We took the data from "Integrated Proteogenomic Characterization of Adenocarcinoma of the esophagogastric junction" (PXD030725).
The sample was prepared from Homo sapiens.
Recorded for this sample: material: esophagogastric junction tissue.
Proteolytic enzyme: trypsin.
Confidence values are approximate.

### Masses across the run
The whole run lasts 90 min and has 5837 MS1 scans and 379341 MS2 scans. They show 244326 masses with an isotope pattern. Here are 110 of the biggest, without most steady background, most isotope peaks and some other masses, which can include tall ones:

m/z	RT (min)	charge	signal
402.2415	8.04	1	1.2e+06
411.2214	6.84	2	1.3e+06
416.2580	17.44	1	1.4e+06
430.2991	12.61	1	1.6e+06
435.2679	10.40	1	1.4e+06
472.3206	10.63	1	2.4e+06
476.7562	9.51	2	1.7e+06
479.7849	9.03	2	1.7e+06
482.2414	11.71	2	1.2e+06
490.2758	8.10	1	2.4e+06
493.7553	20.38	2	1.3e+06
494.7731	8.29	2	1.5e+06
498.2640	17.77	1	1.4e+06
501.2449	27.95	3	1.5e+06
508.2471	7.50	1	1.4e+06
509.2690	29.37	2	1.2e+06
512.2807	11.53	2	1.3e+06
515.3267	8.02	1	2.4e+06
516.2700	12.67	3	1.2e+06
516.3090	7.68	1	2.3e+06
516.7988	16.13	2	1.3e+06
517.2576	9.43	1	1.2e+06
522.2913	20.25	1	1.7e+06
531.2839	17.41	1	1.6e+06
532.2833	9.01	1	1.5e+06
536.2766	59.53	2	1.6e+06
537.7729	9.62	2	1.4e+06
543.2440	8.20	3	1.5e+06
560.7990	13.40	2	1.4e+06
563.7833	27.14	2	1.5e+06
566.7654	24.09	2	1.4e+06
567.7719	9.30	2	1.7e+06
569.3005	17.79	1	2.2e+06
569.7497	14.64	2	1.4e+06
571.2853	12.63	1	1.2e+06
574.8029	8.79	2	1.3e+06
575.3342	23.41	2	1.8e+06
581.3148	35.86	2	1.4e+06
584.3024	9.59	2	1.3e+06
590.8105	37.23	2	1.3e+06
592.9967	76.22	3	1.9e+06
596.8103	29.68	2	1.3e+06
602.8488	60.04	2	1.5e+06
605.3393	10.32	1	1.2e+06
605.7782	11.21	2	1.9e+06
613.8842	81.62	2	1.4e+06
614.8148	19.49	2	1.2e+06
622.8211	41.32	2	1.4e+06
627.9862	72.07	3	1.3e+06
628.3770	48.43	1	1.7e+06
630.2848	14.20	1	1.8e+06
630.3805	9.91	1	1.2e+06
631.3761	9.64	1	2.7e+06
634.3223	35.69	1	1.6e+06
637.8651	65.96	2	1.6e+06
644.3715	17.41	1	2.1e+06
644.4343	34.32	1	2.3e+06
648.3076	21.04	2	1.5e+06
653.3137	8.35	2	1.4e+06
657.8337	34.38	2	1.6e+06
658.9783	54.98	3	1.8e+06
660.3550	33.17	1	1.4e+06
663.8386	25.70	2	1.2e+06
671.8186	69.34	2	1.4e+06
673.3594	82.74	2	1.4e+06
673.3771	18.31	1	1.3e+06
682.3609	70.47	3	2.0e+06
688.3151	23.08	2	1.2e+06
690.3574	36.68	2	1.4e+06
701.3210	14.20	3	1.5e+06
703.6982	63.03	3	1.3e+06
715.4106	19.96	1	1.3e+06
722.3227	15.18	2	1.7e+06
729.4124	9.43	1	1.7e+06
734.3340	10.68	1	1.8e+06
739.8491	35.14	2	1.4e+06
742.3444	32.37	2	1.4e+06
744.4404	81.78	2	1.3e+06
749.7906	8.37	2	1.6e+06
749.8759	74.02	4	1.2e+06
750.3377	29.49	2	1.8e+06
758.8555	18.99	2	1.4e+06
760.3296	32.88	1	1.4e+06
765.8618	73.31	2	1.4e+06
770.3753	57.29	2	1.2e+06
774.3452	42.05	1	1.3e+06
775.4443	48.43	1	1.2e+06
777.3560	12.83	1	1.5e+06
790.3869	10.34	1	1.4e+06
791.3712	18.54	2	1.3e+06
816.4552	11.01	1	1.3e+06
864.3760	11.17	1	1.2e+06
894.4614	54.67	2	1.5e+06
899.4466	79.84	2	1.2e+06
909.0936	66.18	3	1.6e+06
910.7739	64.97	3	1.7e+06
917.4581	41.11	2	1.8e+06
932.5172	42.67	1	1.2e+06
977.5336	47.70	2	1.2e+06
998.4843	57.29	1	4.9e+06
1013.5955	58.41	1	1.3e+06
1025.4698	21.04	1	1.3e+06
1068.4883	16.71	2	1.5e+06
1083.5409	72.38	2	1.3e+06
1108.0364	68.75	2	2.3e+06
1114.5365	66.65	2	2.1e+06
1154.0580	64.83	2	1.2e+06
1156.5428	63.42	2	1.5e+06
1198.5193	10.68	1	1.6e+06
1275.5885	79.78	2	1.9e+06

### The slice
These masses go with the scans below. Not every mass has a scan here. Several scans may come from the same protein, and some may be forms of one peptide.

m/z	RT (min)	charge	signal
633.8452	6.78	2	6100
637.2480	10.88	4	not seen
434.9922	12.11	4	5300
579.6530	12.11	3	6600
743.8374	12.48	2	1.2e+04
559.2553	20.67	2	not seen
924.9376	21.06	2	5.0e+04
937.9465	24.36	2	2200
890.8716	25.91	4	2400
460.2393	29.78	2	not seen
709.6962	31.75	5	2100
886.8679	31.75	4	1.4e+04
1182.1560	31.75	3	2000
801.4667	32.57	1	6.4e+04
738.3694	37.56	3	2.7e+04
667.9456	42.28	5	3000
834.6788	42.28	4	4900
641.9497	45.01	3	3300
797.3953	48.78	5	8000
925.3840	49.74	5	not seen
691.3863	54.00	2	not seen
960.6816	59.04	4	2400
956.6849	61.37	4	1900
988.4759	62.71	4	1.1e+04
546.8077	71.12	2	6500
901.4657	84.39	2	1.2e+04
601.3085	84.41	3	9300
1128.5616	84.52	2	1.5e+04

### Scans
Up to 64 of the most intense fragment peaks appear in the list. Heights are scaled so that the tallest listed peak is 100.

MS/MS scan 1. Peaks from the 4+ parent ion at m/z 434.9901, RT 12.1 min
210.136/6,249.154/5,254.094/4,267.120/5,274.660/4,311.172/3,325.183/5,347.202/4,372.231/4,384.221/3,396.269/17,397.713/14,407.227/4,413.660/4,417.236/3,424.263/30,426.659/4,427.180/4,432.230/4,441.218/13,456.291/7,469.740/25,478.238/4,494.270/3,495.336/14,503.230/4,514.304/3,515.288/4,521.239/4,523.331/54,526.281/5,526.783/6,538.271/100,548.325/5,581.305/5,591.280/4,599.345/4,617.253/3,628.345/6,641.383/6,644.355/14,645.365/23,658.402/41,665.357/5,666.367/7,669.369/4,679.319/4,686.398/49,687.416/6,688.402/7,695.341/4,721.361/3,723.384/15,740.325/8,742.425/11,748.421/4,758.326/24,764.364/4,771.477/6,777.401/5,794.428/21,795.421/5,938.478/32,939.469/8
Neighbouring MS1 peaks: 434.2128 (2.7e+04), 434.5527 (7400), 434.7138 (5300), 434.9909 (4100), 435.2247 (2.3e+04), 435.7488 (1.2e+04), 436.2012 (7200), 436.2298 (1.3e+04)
Leading candidate: RPAVVYIGSAGKPHER
Match confidence: very strong
Source protein: Probable ATP-dependent RNA helicase DDX23 (DDX23, Q9BUQ8)
Ion assignments:
a4	396.269
y7++	397.713
b4	424.263
y8-H2O++	432.230
y3	441.218
y9++	469.740
a5	495.336
y4-NH3	521.239
b5	523.331
y10++	526.281
y10++ isotope	526.783
y4	538.271
a6	658.402
y5	666.367
b6-NH3	669.369
b6	686.398
y6	723.384
y7-NH3	777.401
y7	794.428
y9	938.478

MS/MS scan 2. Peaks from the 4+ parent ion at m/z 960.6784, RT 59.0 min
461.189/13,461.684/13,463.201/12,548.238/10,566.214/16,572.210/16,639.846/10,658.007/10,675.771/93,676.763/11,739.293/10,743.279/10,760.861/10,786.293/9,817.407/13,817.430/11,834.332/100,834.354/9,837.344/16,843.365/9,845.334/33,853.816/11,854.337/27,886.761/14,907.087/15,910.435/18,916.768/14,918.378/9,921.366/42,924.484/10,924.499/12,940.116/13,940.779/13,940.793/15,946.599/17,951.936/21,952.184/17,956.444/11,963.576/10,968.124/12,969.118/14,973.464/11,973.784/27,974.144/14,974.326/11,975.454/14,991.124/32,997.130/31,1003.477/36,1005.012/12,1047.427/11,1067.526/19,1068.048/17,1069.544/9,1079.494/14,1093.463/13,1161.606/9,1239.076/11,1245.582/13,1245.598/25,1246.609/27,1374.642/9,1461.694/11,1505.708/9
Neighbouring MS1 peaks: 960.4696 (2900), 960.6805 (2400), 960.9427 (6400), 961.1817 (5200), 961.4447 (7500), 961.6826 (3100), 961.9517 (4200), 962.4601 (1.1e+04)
Leading candidate: LSAHTHTLSLTDINELVC(cam)GAP(ox)GDAPC(cam)ATSPC(cam)GGAGC(cam)R
Match confidence: very weak
Source protein: Laminin subunit beta-2 (LAMB2, P55268), if the peptide is right
Ion assignments:
y9++	461.189
y4	463.201
y13++	675.771
b15++	817.407
y8	834.332
y17-NH3++	845.334
y9	921.366
b27+++	940.116
p-NH3++++	956.444
b28+++	973.784
y21++	1047.427
b20++	1067.526
y11	1093.463
b24++	1245.598

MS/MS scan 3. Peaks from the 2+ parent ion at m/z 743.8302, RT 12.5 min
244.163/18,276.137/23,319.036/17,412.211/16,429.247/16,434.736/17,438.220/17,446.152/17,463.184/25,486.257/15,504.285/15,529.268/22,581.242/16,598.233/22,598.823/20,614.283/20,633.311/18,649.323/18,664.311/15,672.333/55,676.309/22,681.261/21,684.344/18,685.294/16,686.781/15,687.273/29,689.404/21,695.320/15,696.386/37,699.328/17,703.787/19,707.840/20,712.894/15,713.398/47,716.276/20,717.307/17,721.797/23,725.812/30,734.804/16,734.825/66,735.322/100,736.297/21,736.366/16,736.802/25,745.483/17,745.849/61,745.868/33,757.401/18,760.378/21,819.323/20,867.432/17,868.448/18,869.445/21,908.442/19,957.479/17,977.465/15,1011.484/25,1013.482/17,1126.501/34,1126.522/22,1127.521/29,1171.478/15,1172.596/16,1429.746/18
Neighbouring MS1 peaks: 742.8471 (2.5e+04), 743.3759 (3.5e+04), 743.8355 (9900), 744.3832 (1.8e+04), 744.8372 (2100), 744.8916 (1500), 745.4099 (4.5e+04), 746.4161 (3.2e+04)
Leading candidate: C(cam)TVDGSPHELESR
Match confidence: strong
Source protein: Striatin-4 (STRN4, Q9NRL3)
Ion assignments:
y4	504.285
y5	633.311
p-H2O++	734.825
p-NH3++	735.322
y7	867.432
y9	1011.484
y10	1126.522
y10 isotope	1127.521

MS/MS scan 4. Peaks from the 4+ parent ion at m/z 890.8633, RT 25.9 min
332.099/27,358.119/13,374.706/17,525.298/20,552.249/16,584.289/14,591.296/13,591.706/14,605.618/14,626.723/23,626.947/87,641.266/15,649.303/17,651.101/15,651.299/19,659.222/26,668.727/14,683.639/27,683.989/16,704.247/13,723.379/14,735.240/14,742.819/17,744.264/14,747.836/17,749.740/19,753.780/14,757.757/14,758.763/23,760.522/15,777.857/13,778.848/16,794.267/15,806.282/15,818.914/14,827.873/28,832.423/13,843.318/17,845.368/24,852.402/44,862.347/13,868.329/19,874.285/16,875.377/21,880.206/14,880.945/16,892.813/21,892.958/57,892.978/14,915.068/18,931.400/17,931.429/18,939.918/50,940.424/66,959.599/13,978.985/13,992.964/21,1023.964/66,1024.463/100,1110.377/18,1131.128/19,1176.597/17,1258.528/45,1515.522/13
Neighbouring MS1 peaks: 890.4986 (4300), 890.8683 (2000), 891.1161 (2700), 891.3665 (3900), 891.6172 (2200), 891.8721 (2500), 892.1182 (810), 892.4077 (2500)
Leading candidate: GNC(cam)FC(cam)YGHASEC(cam)APAPGAPAHAEGM(ox)VHGAC(cam)IC(cam)K
Match confidence: weak
Source protein: Laminin subunit beta-2 (LAMB2, P55268), if the peptide is right
Ion assignments:
b3	332.099
y18+++	626.947
y5	651.299
b13++	757.757
y14++	778.848
b14++	806.282
y7	845.368
y18-NH3++	931.400
y18++	939.918
y18++ isotope	940.424
y20++	1023.964
y20++ isotope	1024.463

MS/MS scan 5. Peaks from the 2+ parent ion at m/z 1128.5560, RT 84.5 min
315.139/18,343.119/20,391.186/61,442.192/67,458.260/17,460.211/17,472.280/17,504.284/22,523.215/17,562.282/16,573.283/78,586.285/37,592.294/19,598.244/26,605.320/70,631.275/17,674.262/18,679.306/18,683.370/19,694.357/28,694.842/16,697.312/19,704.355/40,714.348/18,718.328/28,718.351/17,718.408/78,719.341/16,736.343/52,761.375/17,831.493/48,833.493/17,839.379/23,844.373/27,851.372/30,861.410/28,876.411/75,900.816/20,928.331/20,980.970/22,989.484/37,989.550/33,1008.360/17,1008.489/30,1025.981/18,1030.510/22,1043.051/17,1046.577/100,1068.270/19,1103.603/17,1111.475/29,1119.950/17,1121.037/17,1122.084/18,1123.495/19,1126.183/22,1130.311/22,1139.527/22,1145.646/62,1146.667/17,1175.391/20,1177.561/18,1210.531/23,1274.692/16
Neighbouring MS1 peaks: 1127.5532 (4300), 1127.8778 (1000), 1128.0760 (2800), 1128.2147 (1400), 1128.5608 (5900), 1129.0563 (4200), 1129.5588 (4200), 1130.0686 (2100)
Leading candidate: SGDTVLYDMEVGSALLTLESR
Match confidence: very strong
Source protein: Striatin-4 (STRN4, Q9NRL3)
Ion assignments:
b4-H2O	343.119
y3	391.186
b5-H2O	442.192
b5	460.211
y4	504.284
LYDM internal	523.215
b6	573.283
y5	605.320
y13-H2O++	694.357
y13-NH3++	694.842
b7-H2O	718.351
y6	718.408
b7	736.343
y7	831.493
b8	851.372
y9	989.550
y10	1046.577
b10	1111.475
y11	1145.646
b11	1210.531
y12	1274.692

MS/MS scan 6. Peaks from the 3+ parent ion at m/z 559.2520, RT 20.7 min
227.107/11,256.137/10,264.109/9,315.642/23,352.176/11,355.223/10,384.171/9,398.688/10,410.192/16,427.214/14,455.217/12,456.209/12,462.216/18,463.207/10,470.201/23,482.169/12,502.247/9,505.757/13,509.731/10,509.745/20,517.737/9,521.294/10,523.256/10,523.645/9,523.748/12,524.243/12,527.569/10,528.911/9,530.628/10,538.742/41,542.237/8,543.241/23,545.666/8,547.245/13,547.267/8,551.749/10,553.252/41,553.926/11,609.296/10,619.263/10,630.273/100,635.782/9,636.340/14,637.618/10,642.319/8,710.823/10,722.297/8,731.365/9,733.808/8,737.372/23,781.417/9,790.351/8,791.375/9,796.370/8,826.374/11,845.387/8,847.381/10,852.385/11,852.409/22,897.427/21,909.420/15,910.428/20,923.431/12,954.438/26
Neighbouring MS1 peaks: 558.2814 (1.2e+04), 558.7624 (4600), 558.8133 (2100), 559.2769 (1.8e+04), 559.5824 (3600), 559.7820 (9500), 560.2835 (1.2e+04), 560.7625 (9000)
Leading candidate: PWRPAEDGHSHAC(cam)R
Match confidence: moderate
Source protein: Laminin subunit beta-2 (LAMB2, P55268), if the peptide is right
Ion assignments:
y5++	315.642
y6++	384.171
b8++	455.217
y8++	470.201
b9++	523.748
y4	543.241
p-H2O+++	553.252
y5	630.273
b11++	635.782
b6	737.372
b7	852.409
b8	909.420

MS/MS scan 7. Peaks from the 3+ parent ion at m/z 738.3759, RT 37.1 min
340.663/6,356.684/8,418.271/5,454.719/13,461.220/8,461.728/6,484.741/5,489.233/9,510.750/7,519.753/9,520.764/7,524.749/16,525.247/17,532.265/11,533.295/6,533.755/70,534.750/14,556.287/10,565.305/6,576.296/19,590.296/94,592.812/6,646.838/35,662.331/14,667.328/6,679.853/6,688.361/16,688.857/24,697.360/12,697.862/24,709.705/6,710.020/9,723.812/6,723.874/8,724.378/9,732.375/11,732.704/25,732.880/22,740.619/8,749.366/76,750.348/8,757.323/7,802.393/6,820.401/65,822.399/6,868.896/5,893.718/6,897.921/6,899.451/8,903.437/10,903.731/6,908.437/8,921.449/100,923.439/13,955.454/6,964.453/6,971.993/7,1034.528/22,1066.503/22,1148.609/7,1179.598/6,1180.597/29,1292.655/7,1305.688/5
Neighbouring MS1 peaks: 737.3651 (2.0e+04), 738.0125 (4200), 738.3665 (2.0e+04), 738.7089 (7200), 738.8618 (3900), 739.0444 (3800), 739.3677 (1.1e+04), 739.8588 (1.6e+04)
Leading candidate: SLAFHHSQSALLTASEDGTLK
Match confidence: very strong
Source protein: Striatin-4 (STRN4, Q9NRL3)
Ion assignments:
y4	418.271
b8++	454.719
b9-H2O++	489.233
b10-H2O++	524.749
b10-NH3++	525.247
y5	533.295
b10++	533.755
b5	556.287
y11-H2O++	565.305
b11++	590.296
b12++	646.838
y6	662.331
b13-H2O++	688.361
b13-NH3++	688.857
b13++	697.360
b14-H2O++	723.874
b14-NH3++	724.378
p-H2O+++	732.375
p-NH3+++	732.704
b14++	732.880
y7	749.366
y8-H2O	802.393
y8	820.401
y9-H2O	903.437
b8	908.437
y9	921.449
y10	1034.528
b10	1066.503
b11	1179.598
b12	1292.655
y13	1305.688

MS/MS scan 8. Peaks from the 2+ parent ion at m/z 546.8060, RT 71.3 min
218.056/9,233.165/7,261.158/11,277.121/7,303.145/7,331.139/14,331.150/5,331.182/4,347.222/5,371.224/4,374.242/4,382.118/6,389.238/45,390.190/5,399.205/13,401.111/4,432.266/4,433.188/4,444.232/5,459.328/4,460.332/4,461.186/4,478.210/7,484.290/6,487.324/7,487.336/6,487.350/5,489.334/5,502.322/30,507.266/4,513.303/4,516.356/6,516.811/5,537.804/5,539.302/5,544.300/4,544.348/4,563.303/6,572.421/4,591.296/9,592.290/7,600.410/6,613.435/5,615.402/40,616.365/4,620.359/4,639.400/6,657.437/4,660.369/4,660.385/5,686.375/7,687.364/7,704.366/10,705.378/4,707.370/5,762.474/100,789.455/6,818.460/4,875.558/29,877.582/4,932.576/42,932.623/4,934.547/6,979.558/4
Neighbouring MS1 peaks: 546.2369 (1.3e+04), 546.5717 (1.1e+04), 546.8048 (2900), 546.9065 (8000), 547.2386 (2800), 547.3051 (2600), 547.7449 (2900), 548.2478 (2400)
Leading candidate: C(cam)GIFLILEK
Match confidence: very strong
Source protein: PCI domain-containing protein 2 (PCID2, Q5JVF3)
Ion assignments:
b2	218.056
IF-CO internal	233.165
IF internal	261.158
a3	303.145
b3	331.139
y3-H2O	371.224
IFL internal	374.242
y3	389.238
b4	478.210
IFLI internal	487.324
y4	502.322
p-H2O++	537.804
b5	591.296
y5	615.402
b6-H2O	686.375
b6	704.366
y6	762.474
y7	875.558
y8	932.576

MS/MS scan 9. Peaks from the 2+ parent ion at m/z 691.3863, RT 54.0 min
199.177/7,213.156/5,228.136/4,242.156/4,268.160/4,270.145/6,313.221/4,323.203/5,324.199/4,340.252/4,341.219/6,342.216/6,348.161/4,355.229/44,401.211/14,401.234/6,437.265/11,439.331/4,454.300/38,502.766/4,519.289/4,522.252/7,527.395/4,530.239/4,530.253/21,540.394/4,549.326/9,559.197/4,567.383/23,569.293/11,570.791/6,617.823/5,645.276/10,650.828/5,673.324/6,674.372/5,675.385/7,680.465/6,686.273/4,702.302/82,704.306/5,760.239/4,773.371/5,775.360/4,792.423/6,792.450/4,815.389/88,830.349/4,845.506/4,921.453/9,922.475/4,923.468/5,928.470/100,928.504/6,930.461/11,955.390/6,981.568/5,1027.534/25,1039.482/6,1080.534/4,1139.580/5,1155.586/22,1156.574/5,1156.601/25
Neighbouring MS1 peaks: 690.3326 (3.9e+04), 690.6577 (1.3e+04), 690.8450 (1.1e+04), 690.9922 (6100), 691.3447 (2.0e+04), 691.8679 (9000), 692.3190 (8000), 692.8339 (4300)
Leading candidate: LIQVLIGDEPER
Match confidence: very strong
Source protein: Protein HGH1 homolog (HGH1, Q9BTY7)
Ion assignments:
a2	199.177
VL internal	213.156
b3	355.229
y3	401.211
b4-NH3	437.265
b4	454.300
y4	530.253
b5	567.383
y10-H2O++	569.293
y5	645.276
b6	680.465
y6	702.302
y7	815.389
y8	928.470
b9	981.568
y9	1027.534
y10	1155.586

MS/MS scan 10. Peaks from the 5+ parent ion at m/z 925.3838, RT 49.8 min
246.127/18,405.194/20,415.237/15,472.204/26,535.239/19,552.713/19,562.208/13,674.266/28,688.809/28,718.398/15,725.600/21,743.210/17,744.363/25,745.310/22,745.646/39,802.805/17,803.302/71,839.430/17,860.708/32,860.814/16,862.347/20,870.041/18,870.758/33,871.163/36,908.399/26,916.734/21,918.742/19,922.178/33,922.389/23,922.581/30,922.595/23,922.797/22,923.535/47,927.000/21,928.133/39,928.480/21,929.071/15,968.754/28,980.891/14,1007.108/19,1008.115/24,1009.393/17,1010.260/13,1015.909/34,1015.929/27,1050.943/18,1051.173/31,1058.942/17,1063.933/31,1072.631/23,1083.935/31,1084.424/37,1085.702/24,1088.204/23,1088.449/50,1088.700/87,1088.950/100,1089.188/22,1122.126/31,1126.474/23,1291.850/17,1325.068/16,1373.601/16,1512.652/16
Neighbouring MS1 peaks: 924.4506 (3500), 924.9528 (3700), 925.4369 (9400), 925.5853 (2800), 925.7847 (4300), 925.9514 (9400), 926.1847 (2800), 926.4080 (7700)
Leading candidate: C(cam)LPGHWGLSHDLLGC(cam)RPC(cam)DC(cam)DVGGALDPQC(cam)DEGTGQC(cam)HC(cam)R
Match confidence: weak
Source protein: Laminin subunit beta-2 (LAMB2, P55268), if the peptide is right
Ion assignments:
a2	246.127
y3	472.204
y9++	552.713
y13++	802.805
y38^5	870.758
b26+++	968.754
y17++	980.891
b27+++	1007.108
y18++	1009.393
y19++	1058.942

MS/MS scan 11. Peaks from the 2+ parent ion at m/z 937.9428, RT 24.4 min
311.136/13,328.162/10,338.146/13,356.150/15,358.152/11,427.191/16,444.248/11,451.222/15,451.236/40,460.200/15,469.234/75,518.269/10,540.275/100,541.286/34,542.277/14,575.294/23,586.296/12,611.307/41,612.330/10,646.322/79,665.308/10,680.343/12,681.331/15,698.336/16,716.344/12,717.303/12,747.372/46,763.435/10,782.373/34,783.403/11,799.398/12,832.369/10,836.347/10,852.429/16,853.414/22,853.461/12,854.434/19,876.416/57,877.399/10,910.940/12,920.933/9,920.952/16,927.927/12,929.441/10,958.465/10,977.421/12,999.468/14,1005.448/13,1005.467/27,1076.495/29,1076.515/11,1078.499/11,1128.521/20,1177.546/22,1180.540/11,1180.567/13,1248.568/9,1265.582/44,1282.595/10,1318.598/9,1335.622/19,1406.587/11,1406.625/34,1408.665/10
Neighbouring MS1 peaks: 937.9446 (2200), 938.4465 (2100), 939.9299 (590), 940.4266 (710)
Leading candidate: (+26)-AGNSLAASTAEETAGSAQGR
Match confidence: strong
Source protein: Laminin subunit beta-2 (LAMB2, P55268)
Ion assignments:
a4	328.162
b4-H2O	338.146
b4	356.150
b5-H2O	451.236
b5	469.234
y5	518.269
b6	540.275
y6	575.294
b7	611.307
y7	646.322
b8-H2O	680.343
b8-NH3	681.331
b8	698.336
y8	747.372
b9-NH3	782.373
b9	799.398
b10-H2O	852.429
b10-NH3	853.414
y9	876.416
p-NH3++	929.441
b11	999.468
y10	1005.467
y11	1076.495
b12	1128.521
y12	1177.546
b14-H2O	1282.595
y14-NH3	1318.598
y14	1335.622
y15	1406.625

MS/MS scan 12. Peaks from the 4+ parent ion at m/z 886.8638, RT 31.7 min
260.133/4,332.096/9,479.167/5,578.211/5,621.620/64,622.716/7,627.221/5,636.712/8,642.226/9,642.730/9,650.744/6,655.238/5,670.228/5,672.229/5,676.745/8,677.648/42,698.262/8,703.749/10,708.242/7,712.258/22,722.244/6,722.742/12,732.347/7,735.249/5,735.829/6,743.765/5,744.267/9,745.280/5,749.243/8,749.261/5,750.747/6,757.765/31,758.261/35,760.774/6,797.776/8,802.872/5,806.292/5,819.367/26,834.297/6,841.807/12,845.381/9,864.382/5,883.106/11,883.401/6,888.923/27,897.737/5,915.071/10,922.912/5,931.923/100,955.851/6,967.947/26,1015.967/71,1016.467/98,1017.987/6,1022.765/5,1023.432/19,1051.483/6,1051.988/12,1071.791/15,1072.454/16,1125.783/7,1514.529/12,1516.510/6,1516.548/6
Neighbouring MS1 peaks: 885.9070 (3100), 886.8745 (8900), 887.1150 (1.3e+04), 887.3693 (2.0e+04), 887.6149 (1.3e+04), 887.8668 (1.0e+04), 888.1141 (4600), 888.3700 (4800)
Leading candidate: GNC(cam)FC(cam)YGHASEC(cam)APAPGAPAHAEGMVHGAC(cam)IC(cam)K
Match confidence: strong
Source protein: Laminin subunit beta-2 (LAMB2, P55268)
Ion assignments:
b3	332.096
b4	479.167
y18+++	621.620
b11++	642.226
b11++ isotope	642.730
y20+++	677.648
b12++	722.244
b13-NH3++	749.261
b13++	757.765
b13++ isotope	758.261
b14-NH3++	797.776
b14++	806.292
y15++	819.367
b15++	841.807
y7	845.381
y17++	883.401
y27+++	915.071
y18-H2O++	922.912
y18++	931.923
y20++	1015.967
y20++ isotope	1016.467
y29+++	1022.765
y21++	1051.483
y21++ isotope	1051.988
y30+++	1071.791
b13	1514.529

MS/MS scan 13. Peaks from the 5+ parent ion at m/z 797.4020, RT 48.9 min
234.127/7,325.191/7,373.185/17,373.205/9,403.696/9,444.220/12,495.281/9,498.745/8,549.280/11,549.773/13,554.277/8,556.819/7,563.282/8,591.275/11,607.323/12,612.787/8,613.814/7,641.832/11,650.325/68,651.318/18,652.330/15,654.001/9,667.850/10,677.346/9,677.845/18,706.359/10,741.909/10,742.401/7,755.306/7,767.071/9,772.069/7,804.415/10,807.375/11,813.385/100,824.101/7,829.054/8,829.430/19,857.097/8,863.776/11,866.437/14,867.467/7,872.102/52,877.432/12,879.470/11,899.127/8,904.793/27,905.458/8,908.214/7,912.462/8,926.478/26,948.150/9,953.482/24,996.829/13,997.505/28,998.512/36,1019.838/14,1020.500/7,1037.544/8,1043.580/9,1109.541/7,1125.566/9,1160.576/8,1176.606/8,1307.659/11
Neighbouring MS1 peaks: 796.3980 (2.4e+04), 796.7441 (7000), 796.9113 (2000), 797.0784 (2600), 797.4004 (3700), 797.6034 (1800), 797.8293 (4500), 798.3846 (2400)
Leading candidate: IHSLSSNKPQRPVFTHENIQGGGEPFQALYNYTPR
Match confidence: strong
Source protein: Sorbin and SH3 domain-containing protein 2 (SORBS2, O94875)
Ion assignments:
PFQ internal	373.185
PFQA internal	444.220
y9-H2O++	554.277
y9++	563.282
b6-H2O	607.323
y5	650.325
b20+++	772.069
y6	813.385
b8	867.467
b24+++	872.102
y24+++	912.462
y7	926.478
b26+++	953.482
y8	997.505
b28+++	1019.838
y9	1125.566
b24++	1307.659

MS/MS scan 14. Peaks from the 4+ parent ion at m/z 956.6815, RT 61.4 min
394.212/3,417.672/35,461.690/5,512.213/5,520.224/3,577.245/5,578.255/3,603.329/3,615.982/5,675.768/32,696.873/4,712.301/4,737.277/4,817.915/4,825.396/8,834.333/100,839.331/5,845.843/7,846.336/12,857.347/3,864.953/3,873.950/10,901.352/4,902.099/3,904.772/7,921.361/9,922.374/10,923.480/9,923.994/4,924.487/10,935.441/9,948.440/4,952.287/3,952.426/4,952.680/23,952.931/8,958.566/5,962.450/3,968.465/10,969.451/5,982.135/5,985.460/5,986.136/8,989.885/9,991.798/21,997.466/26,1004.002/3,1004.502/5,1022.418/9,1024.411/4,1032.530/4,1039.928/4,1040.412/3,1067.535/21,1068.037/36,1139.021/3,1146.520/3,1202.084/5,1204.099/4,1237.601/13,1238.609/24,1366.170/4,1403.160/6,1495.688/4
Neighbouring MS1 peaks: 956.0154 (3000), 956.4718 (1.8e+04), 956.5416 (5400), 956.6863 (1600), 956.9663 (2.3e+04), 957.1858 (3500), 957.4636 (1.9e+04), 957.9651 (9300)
Leading candidate: LSAHTHTLSLTDINELVC(cam)GAPGDAPC(cam)ATSPC(cam)GGAGC(cam)R
Match confidence: strong
Source protein: Laminin subunit beta-2 (LAMB2, P55268)
Ion assignments:
y8++	417.672
y5	520.224
y6	577.245
y13++	675.768
y7	737.277
b24+++	825.396
y8	834.333
y17++	845.843
b16-H2O++	864.953
b16++	873.950
y19-NH3++	901.352
y9	921.361
b17++	923.480
p-NH3++++	952.426
b28+++	968.465
y20++	989.885
b29+++	997.466
y10	1022.418
b20++	1067.535
b20++ isotope	1068.037
b23++	1202.084
b24++	1237.601
b26++	1366.170
b29++	1495.688

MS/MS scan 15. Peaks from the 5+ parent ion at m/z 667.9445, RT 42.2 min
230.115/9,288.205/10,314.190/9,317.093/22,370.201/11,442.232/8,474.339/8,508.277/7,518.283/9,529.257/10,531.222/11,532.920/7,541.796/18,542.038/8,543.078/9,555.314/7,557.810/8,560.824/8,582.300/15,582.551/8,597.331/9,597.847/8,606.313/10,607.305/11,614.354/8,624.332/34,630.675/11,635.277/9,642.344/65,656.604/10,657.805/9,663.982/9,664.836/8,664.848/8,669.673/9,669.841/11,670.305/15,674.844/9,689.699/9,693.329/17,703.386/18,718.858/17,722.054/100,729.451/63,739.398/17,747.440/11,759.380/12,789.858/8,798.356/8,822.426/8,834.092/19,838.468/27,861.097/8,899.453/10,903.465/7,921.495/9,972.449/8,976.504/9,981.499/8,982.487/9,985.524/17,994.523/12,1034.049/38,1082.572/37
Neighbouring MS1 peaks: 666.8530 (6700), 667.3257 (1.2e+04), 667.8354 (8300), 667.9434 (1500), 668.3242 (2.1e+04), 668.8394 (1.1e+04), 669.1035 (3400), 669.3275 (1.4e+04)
Leading candidate: QAILESPVSSC(cam)PPELANHPDAQHKPGTILTK
Match confidence: strong
Source protein: Probable ATP-dependent RNA helicase DDX23 (DDX23, Q9BUQ8)
Ion assignments:
PPELA internal	508.277
PVSSC(cam) internal	531.222
b5	555.314
a6	614.354
b6-H2O	624.332
b6	642.344
y19+++	689.699
y13++	703.386
y20+++	722.054
y7	729.451
b7	739.398
b8	838.468
y18-H2O++	976.504
y18++	985.524
b10-H2O	994.523
y19++	1034.049
y20++	1082.572

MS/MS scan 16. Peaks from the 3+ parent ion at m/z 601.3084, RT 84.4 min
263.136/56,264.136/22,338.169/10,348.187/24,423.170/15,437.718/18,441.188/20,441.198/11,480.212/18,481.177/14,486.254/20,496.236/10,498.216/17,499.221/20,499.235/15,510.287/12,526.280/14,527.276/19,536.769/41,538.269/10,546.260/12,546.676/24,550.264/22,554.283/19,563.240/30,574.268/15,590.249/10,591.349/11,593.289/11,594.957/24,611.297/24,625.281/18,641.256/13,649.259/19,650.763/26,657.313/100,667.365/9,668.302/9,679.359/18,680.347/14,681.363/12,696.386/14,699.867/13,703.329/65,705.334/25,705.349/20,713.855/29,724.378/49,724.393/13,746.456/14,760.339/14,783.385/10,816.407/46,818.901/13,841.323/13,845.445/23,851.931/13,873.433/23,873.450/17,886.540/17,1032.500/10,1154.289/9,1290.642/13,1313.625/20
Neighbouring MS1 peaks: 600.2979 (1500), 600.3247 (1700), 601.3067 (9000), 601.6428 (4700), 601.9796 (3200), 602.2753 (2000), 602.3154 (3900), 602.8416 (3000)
Leading candidate: HHEWLLGPEVDILPF
Match confidence: very strong
Source protein: Protein HGH1 homolog (HGH1, Q9BTY7)
Ion assignments:
y2	263.136
PEVD internal	441.198
b9++	550.264
PEVDI internal	554.283
b4	590.249
b11++	657.313
PEVDIL internal	667.365
b5	703.329
b12++	713.855
b6	816.407
b7	873.433
b11	1313.625

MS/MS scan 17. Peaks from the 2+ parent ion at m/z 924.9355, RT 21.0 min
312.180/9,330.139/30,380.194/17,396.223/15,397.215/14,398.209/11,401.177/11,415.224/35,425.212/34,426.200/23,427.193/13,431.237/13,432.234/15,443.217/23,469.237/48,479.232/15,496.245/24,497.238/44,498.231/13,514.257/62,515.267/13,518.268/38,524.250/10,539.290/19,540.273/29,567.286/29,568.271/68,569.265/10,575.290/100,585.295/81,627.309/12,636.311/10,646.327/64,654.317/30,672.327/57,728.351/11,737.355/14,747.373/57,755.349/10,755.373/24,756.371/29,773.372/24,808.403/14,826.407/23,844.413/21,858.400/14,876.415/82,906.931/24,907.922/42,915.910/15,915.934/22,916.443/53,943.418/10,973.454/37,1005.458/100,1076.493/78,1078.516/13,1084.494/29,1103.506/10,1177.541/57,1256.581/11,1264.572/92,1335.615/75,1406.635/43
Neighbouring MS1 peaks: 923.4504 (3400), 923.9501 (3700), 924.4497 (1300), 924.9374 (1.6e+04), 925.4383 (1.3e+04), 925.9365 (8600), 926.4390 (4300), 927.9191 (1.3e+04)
Compared with scan 11, the neutral mass is about 26.01 Da lighter. The peaks in common include scan 11's y7, y8, y9, y10, y11, y12, y14 and y15. Moved by the same mass: that scan's b4 to 330.139, b5 to 443.217, b6 to 514.257, b7 to 585.295, b8 to 672.327.
Leading candidate: AGNSLAASTAEETAGSAQGR
Match confidence: very strong
Source protein: Laminin subunit beta-2 (LAMB2, P55268)
Ion assignments:
b4	330.139
b5-H2O	425.212
b5-NH3	426.200
y4	431.237
b5	443.217
b6-H2O	496.245
b6-NH3	497.238
b6	514.257
y5	518.268
b7-H2O	567.286
b7-NH3	568.271
y6	575.290
b7	585.295
y7	646.327
b8-H2O	654.317
b8	672.327
y8	747.373
b9-H2O	755.373
b9	773.372
b10-H2O	826.407
b10	844.413
y9-H2O	858.400
y9	876.415
p-H2O++	915.934
b11	973.454
y10	1005.458
y11	1076.493
b12-H2O	1084.494
y12	1177.541
b14-H2O	1256.581
y13	1264.572
y14	1335.615
y15	1406.635

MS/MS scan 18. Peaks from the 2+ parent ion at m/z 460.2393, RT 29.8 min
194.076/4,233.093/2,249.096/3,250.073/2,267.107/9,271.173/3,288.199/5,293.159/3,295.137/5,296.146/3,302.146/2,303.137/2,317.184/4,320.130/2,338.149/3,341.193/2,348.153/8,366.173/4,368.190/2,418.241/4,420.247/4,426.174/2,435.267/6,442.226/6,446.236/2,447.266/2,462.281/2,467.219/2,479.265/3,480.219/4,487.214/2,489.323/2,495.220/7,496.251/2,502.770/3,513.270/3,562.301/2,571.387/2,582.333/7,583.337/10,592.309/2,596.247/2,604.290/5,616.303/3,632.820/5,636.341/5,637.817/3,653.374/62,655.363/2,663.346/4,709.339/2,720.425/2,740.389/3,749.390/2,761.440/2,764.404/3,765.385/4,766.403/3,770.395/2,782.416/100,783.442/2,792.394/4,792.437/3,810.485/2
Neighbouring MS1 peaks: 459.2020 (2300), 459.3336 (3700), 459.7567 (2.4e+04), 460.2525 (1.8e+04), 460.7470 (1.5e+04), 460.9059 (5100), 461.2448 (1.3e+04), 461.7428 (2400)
Leading candidate: HEAFFIR
Match confidence: very strong
Source protein: PCI domain-containing protein 2 (PCID2, Q5JVF3)
Ion assignments:
b2-H2O	249.096
b2	267.107
y2-NH3	271.173
y2	288.199
b3-H2O	320.130
b3	338.149
EAF internal	348.153
y3-NH3	418.241
y3	435.267
AFFI internal	479.265
EAFF internal	495.220
y4	582.333
y5-NH3	636.341
y5	653.374
y6-H2O	764.404
y6-NH3	765.385
y6	782.416

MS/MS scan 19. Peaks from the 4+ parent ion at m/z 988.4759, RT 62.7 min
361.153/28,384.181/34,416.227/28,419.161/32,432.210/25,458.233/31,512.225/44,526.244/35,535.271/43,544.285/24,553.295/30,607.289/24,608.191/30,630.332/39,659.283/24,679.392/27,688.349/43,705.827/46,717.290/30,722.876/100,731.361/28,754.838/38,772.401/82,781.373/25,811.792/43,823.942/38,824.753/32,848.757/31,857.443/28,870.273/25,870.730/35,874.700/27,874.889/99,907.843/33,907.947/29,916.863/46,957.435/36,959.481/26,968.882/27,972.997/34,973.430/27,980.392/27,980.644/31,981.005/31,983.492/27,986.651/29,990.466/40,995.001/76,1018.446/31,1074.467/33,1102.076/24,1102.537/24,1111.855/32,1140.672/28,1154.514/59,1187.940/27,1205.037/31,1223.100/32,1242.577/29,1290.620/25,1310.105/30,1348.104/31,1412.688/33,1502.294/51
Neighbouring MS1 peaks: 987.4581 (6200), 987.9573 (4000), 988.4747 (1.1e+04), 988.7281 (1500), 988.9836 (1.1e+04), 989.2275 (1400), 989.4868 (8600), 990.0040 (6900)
Leading candidate: TGKPVHSMVAHLDAVTC(cam)LAVDPNGAFLMSGSHDC(cam)SLR
Match confidence: weak
Source protein: Striatin-4 (STRN4, Q9NRL3), if the peptide is right
Ion assignments:
VTC(cam) internal	361.153
y4	535.271
b14++	722.876
b15++	772.401
y16++	874.889
b18++	959.481
y18-NH3++	973.430
b19++	995.001
y9	1018.446

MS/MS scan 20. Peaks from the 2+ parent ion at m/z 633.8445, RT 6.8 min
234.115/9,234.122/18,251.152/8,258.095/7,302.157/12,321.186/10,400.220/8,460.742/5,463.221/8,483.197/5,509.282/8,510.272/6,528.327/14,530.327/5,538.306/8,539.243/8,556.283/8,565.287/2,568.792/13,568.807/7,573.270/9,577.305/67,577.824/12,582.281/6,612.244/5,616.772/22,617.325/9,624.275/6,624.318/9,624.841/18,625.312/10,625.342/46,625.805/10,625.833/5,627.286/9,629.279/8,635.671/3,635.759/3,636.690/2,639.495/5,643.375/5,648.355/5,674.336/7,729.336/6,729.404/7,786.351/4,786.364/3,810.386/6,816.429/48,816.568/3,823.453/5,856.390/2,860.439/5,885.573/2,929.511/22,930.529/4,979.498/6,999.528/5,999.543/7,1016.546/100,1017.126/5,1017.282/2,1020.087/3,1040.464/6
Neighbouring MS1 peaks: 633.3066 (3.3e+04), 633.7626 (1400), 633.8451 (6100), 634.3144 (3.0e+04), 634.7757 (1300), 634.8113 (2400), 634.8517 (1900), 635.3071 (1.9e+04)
Leading candidate: IHSLSSNKPQR
Match confidence: very strong
Source protein: Sorbin and SH3 domain-containing protein 2 (SORBS2, O94875)
Ion assignments:
b2	251.152
y4	528.327
b5	538.306
y10-NH3++	568.792
y10++	577.305
p-H2O++	624.841
b6	625.342
y6	729.404
y7	816.429
y8	929.511
y9-NH3	999.528
y9	1016.546

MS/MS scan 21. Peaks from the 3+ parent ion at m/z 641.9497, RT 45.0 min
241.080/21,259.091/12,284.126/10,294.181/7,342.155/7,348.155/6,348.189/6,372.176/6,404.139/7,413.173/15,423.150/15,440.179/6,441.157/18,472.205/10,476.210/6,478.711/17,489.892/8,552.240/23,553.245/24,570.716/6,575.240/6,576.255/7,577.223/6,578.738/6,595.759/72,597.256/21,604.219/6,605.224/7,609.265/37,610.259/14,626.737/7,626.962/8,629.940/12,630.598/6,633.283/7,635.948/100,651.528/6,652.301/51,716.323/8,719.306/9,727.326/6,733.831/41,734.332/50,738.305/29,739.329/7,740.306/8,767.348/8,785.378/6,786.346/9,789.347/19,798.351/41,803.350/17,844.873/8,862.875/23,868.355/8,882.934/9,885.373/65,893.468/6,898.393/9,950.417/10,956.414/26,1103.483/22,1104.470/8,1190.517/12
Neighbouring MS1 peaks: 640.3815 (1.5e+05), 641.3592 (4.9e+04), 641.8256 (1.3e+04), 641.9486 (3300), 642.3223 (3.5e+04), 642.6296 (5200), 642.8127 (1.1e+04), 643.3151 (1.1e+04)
Leading candidate: QAEEYLSFAFEHC(cam)HR
Match confidence: very strong
Source protein: PCI domain-containing protein 2 (PCID2, Q5JVF3)
Ion assignments:
EE-H2O internal	241.080
EE internal	259.091
AFE internal	348.155
LSF internal	348.189
b4-H2O	440.179
b4-NH3	441.157
y3	472.205
y7++	478.711
y8++	552.240
y9++	595.759
b5-NH3	604.219
y4	609.265
p-H2O+++	635.948
y10++	652.301
b6-H2O	716.323
y11++	733.831
b6	734.332
y5	738.305
y12-H2O++	789.347
y12++	798.351
b7-H2O	803.350
y13++	862.875
y6-NH3	868.355
y6	885.373
y14++	898.393
b8-H2O	950.417
y7	956.414
y8	1103.483
y9	1190.517

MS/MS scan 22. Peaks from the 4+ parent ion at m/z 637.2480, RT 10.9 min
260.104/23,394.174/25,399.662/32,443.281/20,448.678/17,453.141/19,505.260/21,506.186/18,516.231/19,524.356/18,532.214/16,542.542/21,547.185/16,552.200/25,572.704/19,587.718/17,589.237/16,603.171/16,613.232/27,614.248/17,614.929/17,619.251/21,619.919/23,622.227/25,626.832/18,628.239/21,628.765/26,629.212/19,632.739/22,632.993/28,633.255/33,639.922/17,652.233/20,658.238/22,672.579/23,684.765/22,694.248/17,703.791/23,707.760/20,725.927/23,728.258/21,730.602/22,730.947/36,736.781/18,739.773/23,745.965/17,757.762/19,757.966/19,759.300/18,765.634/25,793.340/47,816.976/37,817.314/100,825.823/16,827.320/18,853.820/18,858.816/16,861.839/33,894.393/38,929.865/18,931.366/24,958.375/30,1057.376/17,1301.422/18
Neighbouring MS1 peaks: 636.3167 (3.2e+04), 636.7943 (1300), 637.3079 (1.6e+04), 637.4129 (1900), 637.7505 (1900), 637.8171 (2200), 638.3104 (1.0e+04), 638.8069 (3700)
Leading candidate: PC(cam)VC(cam)NGHADEC(cam)NTHTGAC(cam)LGC(cam)R
Match confidence: very strong
Source protein: Laminin subunit beta-2 (LAMB2, P55268)
Ion assignments:
b8++	448.678
y4	505.260
b9++	506.186
y9++	516.231
b5-H2O	613.232
p-H2O++++	632.739
p-NH3++++	632.993
y12++	703.791
b12++	707.760
y19+++	730.602
y13-H2O++	759.300
y7	793.340
y21+++	816.976
y14-NH3++	817.314
y14++	825.823
y8	894.393
y16++	929.865
y17++	958.375

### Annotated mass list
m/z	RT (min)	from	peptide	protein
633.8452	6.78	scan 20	IHSLSSNKPQR	SORBS2
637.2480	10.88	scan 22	PC(cam)VC(cam)NGHADEC(cam)NTHTGAC(cam)LGC(cam)R	LAMB2
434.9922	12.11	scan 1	RPAVVYIGSAGKPHER	DDX23
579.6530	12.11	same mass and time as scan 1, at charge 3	RPAVVYIGSAGKPHER	DDX23
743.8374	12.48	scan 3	C(cam)TVDGSPHELESR	STRN4
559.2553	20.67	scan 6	PWRPAEDGHSHAC(cam)R (uncertain)	LAMB2, if the peptide is right
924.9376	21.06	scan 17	AGNSLAASTAEETAGSAQGR	LAMB2
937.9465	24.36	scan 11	(+26)-AGNSLAASTAEETAGSAQGR	LAMB2
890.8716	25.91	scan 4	GNC(cam)FC(cam)YGHASEC(cam)APAPGAPAHAEGM(ox)VHGAC(cam)IC(cam)K (uncertain)	LAMB2, if the peptide is right
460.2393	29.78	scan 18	HEAFFIR	PCID2
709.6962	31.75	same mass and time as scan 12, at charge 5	GNC(cam)FC(cam)YGHASEC(cam)APAPGAPAHAEGMVHGAC(cam)IC(cam)K	LAMB2
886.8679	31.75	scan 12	GNC(cam)FC(cam)YGHASEC(cam)APAPGAPAHAEGMVHGAC(cam)IC(cam)K	LAMB2
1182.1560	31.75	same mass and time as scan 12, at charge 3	GNC(cam)FC(cam)YGHASEC(cam)APAPGAPAHAEGMVHGAC(cam)IC(cam)K	LAMB2
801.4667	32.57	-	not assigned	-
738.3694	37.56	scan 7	SLAFHHSQSALLTASEDGTLK	STRN4
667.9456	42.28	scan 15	QAILESPVSSC(cam)PPELANHPDAQHKPGTILTK	DDX23
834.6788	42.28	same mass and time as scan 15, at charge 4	QAILESPVSSC(cam)PPELANHPDAQHKPGTILTK	DDX23
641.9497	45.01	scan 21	QAEEYLSFAFEHC(cam)HR	PCID2
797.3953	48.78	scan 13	IHSLSSNKPQRPVFTHENIQGGGEPFQALYNYTPR	SORBS2
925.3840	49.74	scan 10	C(cam)LPGHWGLSHDLLGC(cam)RPC(cam)DC(cam)DVGGALDPQC(cam)DEGTGQC(cam)HC(cam)R (uncertain)	LAMB2, if the peptide is right
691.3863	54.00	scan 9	LIQVLIGDEPER	HGH1
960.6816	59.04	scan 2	LSAHTHTLSLTDINELVC(cam)GAP(ox)GDAPC(cam)ATSPC(cam)GGAGC(cam)R (only a guess)	LAMB2, if the peptide is right
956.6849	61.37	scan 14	LSAHTHTLSLTDINELVC(cam)GAPGDAPC(cam)ATSPC(cam)GGAGC(cam)R	LAMB2
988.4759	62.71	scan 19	TGKPVHSMVAHLDAVTC(cam)LAVDPNGAFLMSGSHDC(cam)SLR (uncertain)	STRN4, if the peptide is right
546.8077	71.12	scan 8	C(cam)GIFLILEK	PCID2
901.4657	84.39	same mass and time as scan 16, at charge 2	HHEWLLGPEVDILPF	HGH1
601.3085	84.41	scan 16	HHEWLLGPEVDILPF	HGH1
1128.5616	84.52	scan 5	SGDTVLYDMEVGSALLTLESR	STRN4

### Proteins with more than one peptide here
- Scans 1 and 15: 2 peptides of Probable ATP-dependent RNA helicase DDX23 (DDX23, Q9BUQ8). These scans cover residues 623-638 and 781-811 of its 820 residues.
- Scans 3, 5 and 7: 3 peptides of Striatin-4 (STRN4, Q9NRL3). These scans cover residues 337-349, 443-463 and 612-632 of its 753 residues. Scan 19 may belong here too.
- Scans 8, 18 and 21: 3 peptides of PCI domain-containing protein 2 (PCID2, Q5JVF3). These scans cover residues 228-242 and 301-316 of its 399 residues.
- Scans 9 and 16: 2 peptides of Protein HGH1 homolog (HGH1, Q9BTY7). These scans cover residues 233-247 and 334-345 of its 390 residues.
- Scans 11, 12, 14, 17 and 22: 4 peptides of Laminin subunit beta-2 (LAMB2, P55268). These scans cover residues 281-313, 876-897, 1393-1429 and 1675-1694 of its 1798 residues. Scans 2, 4, 6 and 10 may belong here too.
- Scans 13 and 20: 2 peptides of Sorbin and SH3 domain-containing protein 2 (SORBS2, O94875). These scans cover residues 1021-1055 of its 1100 residues.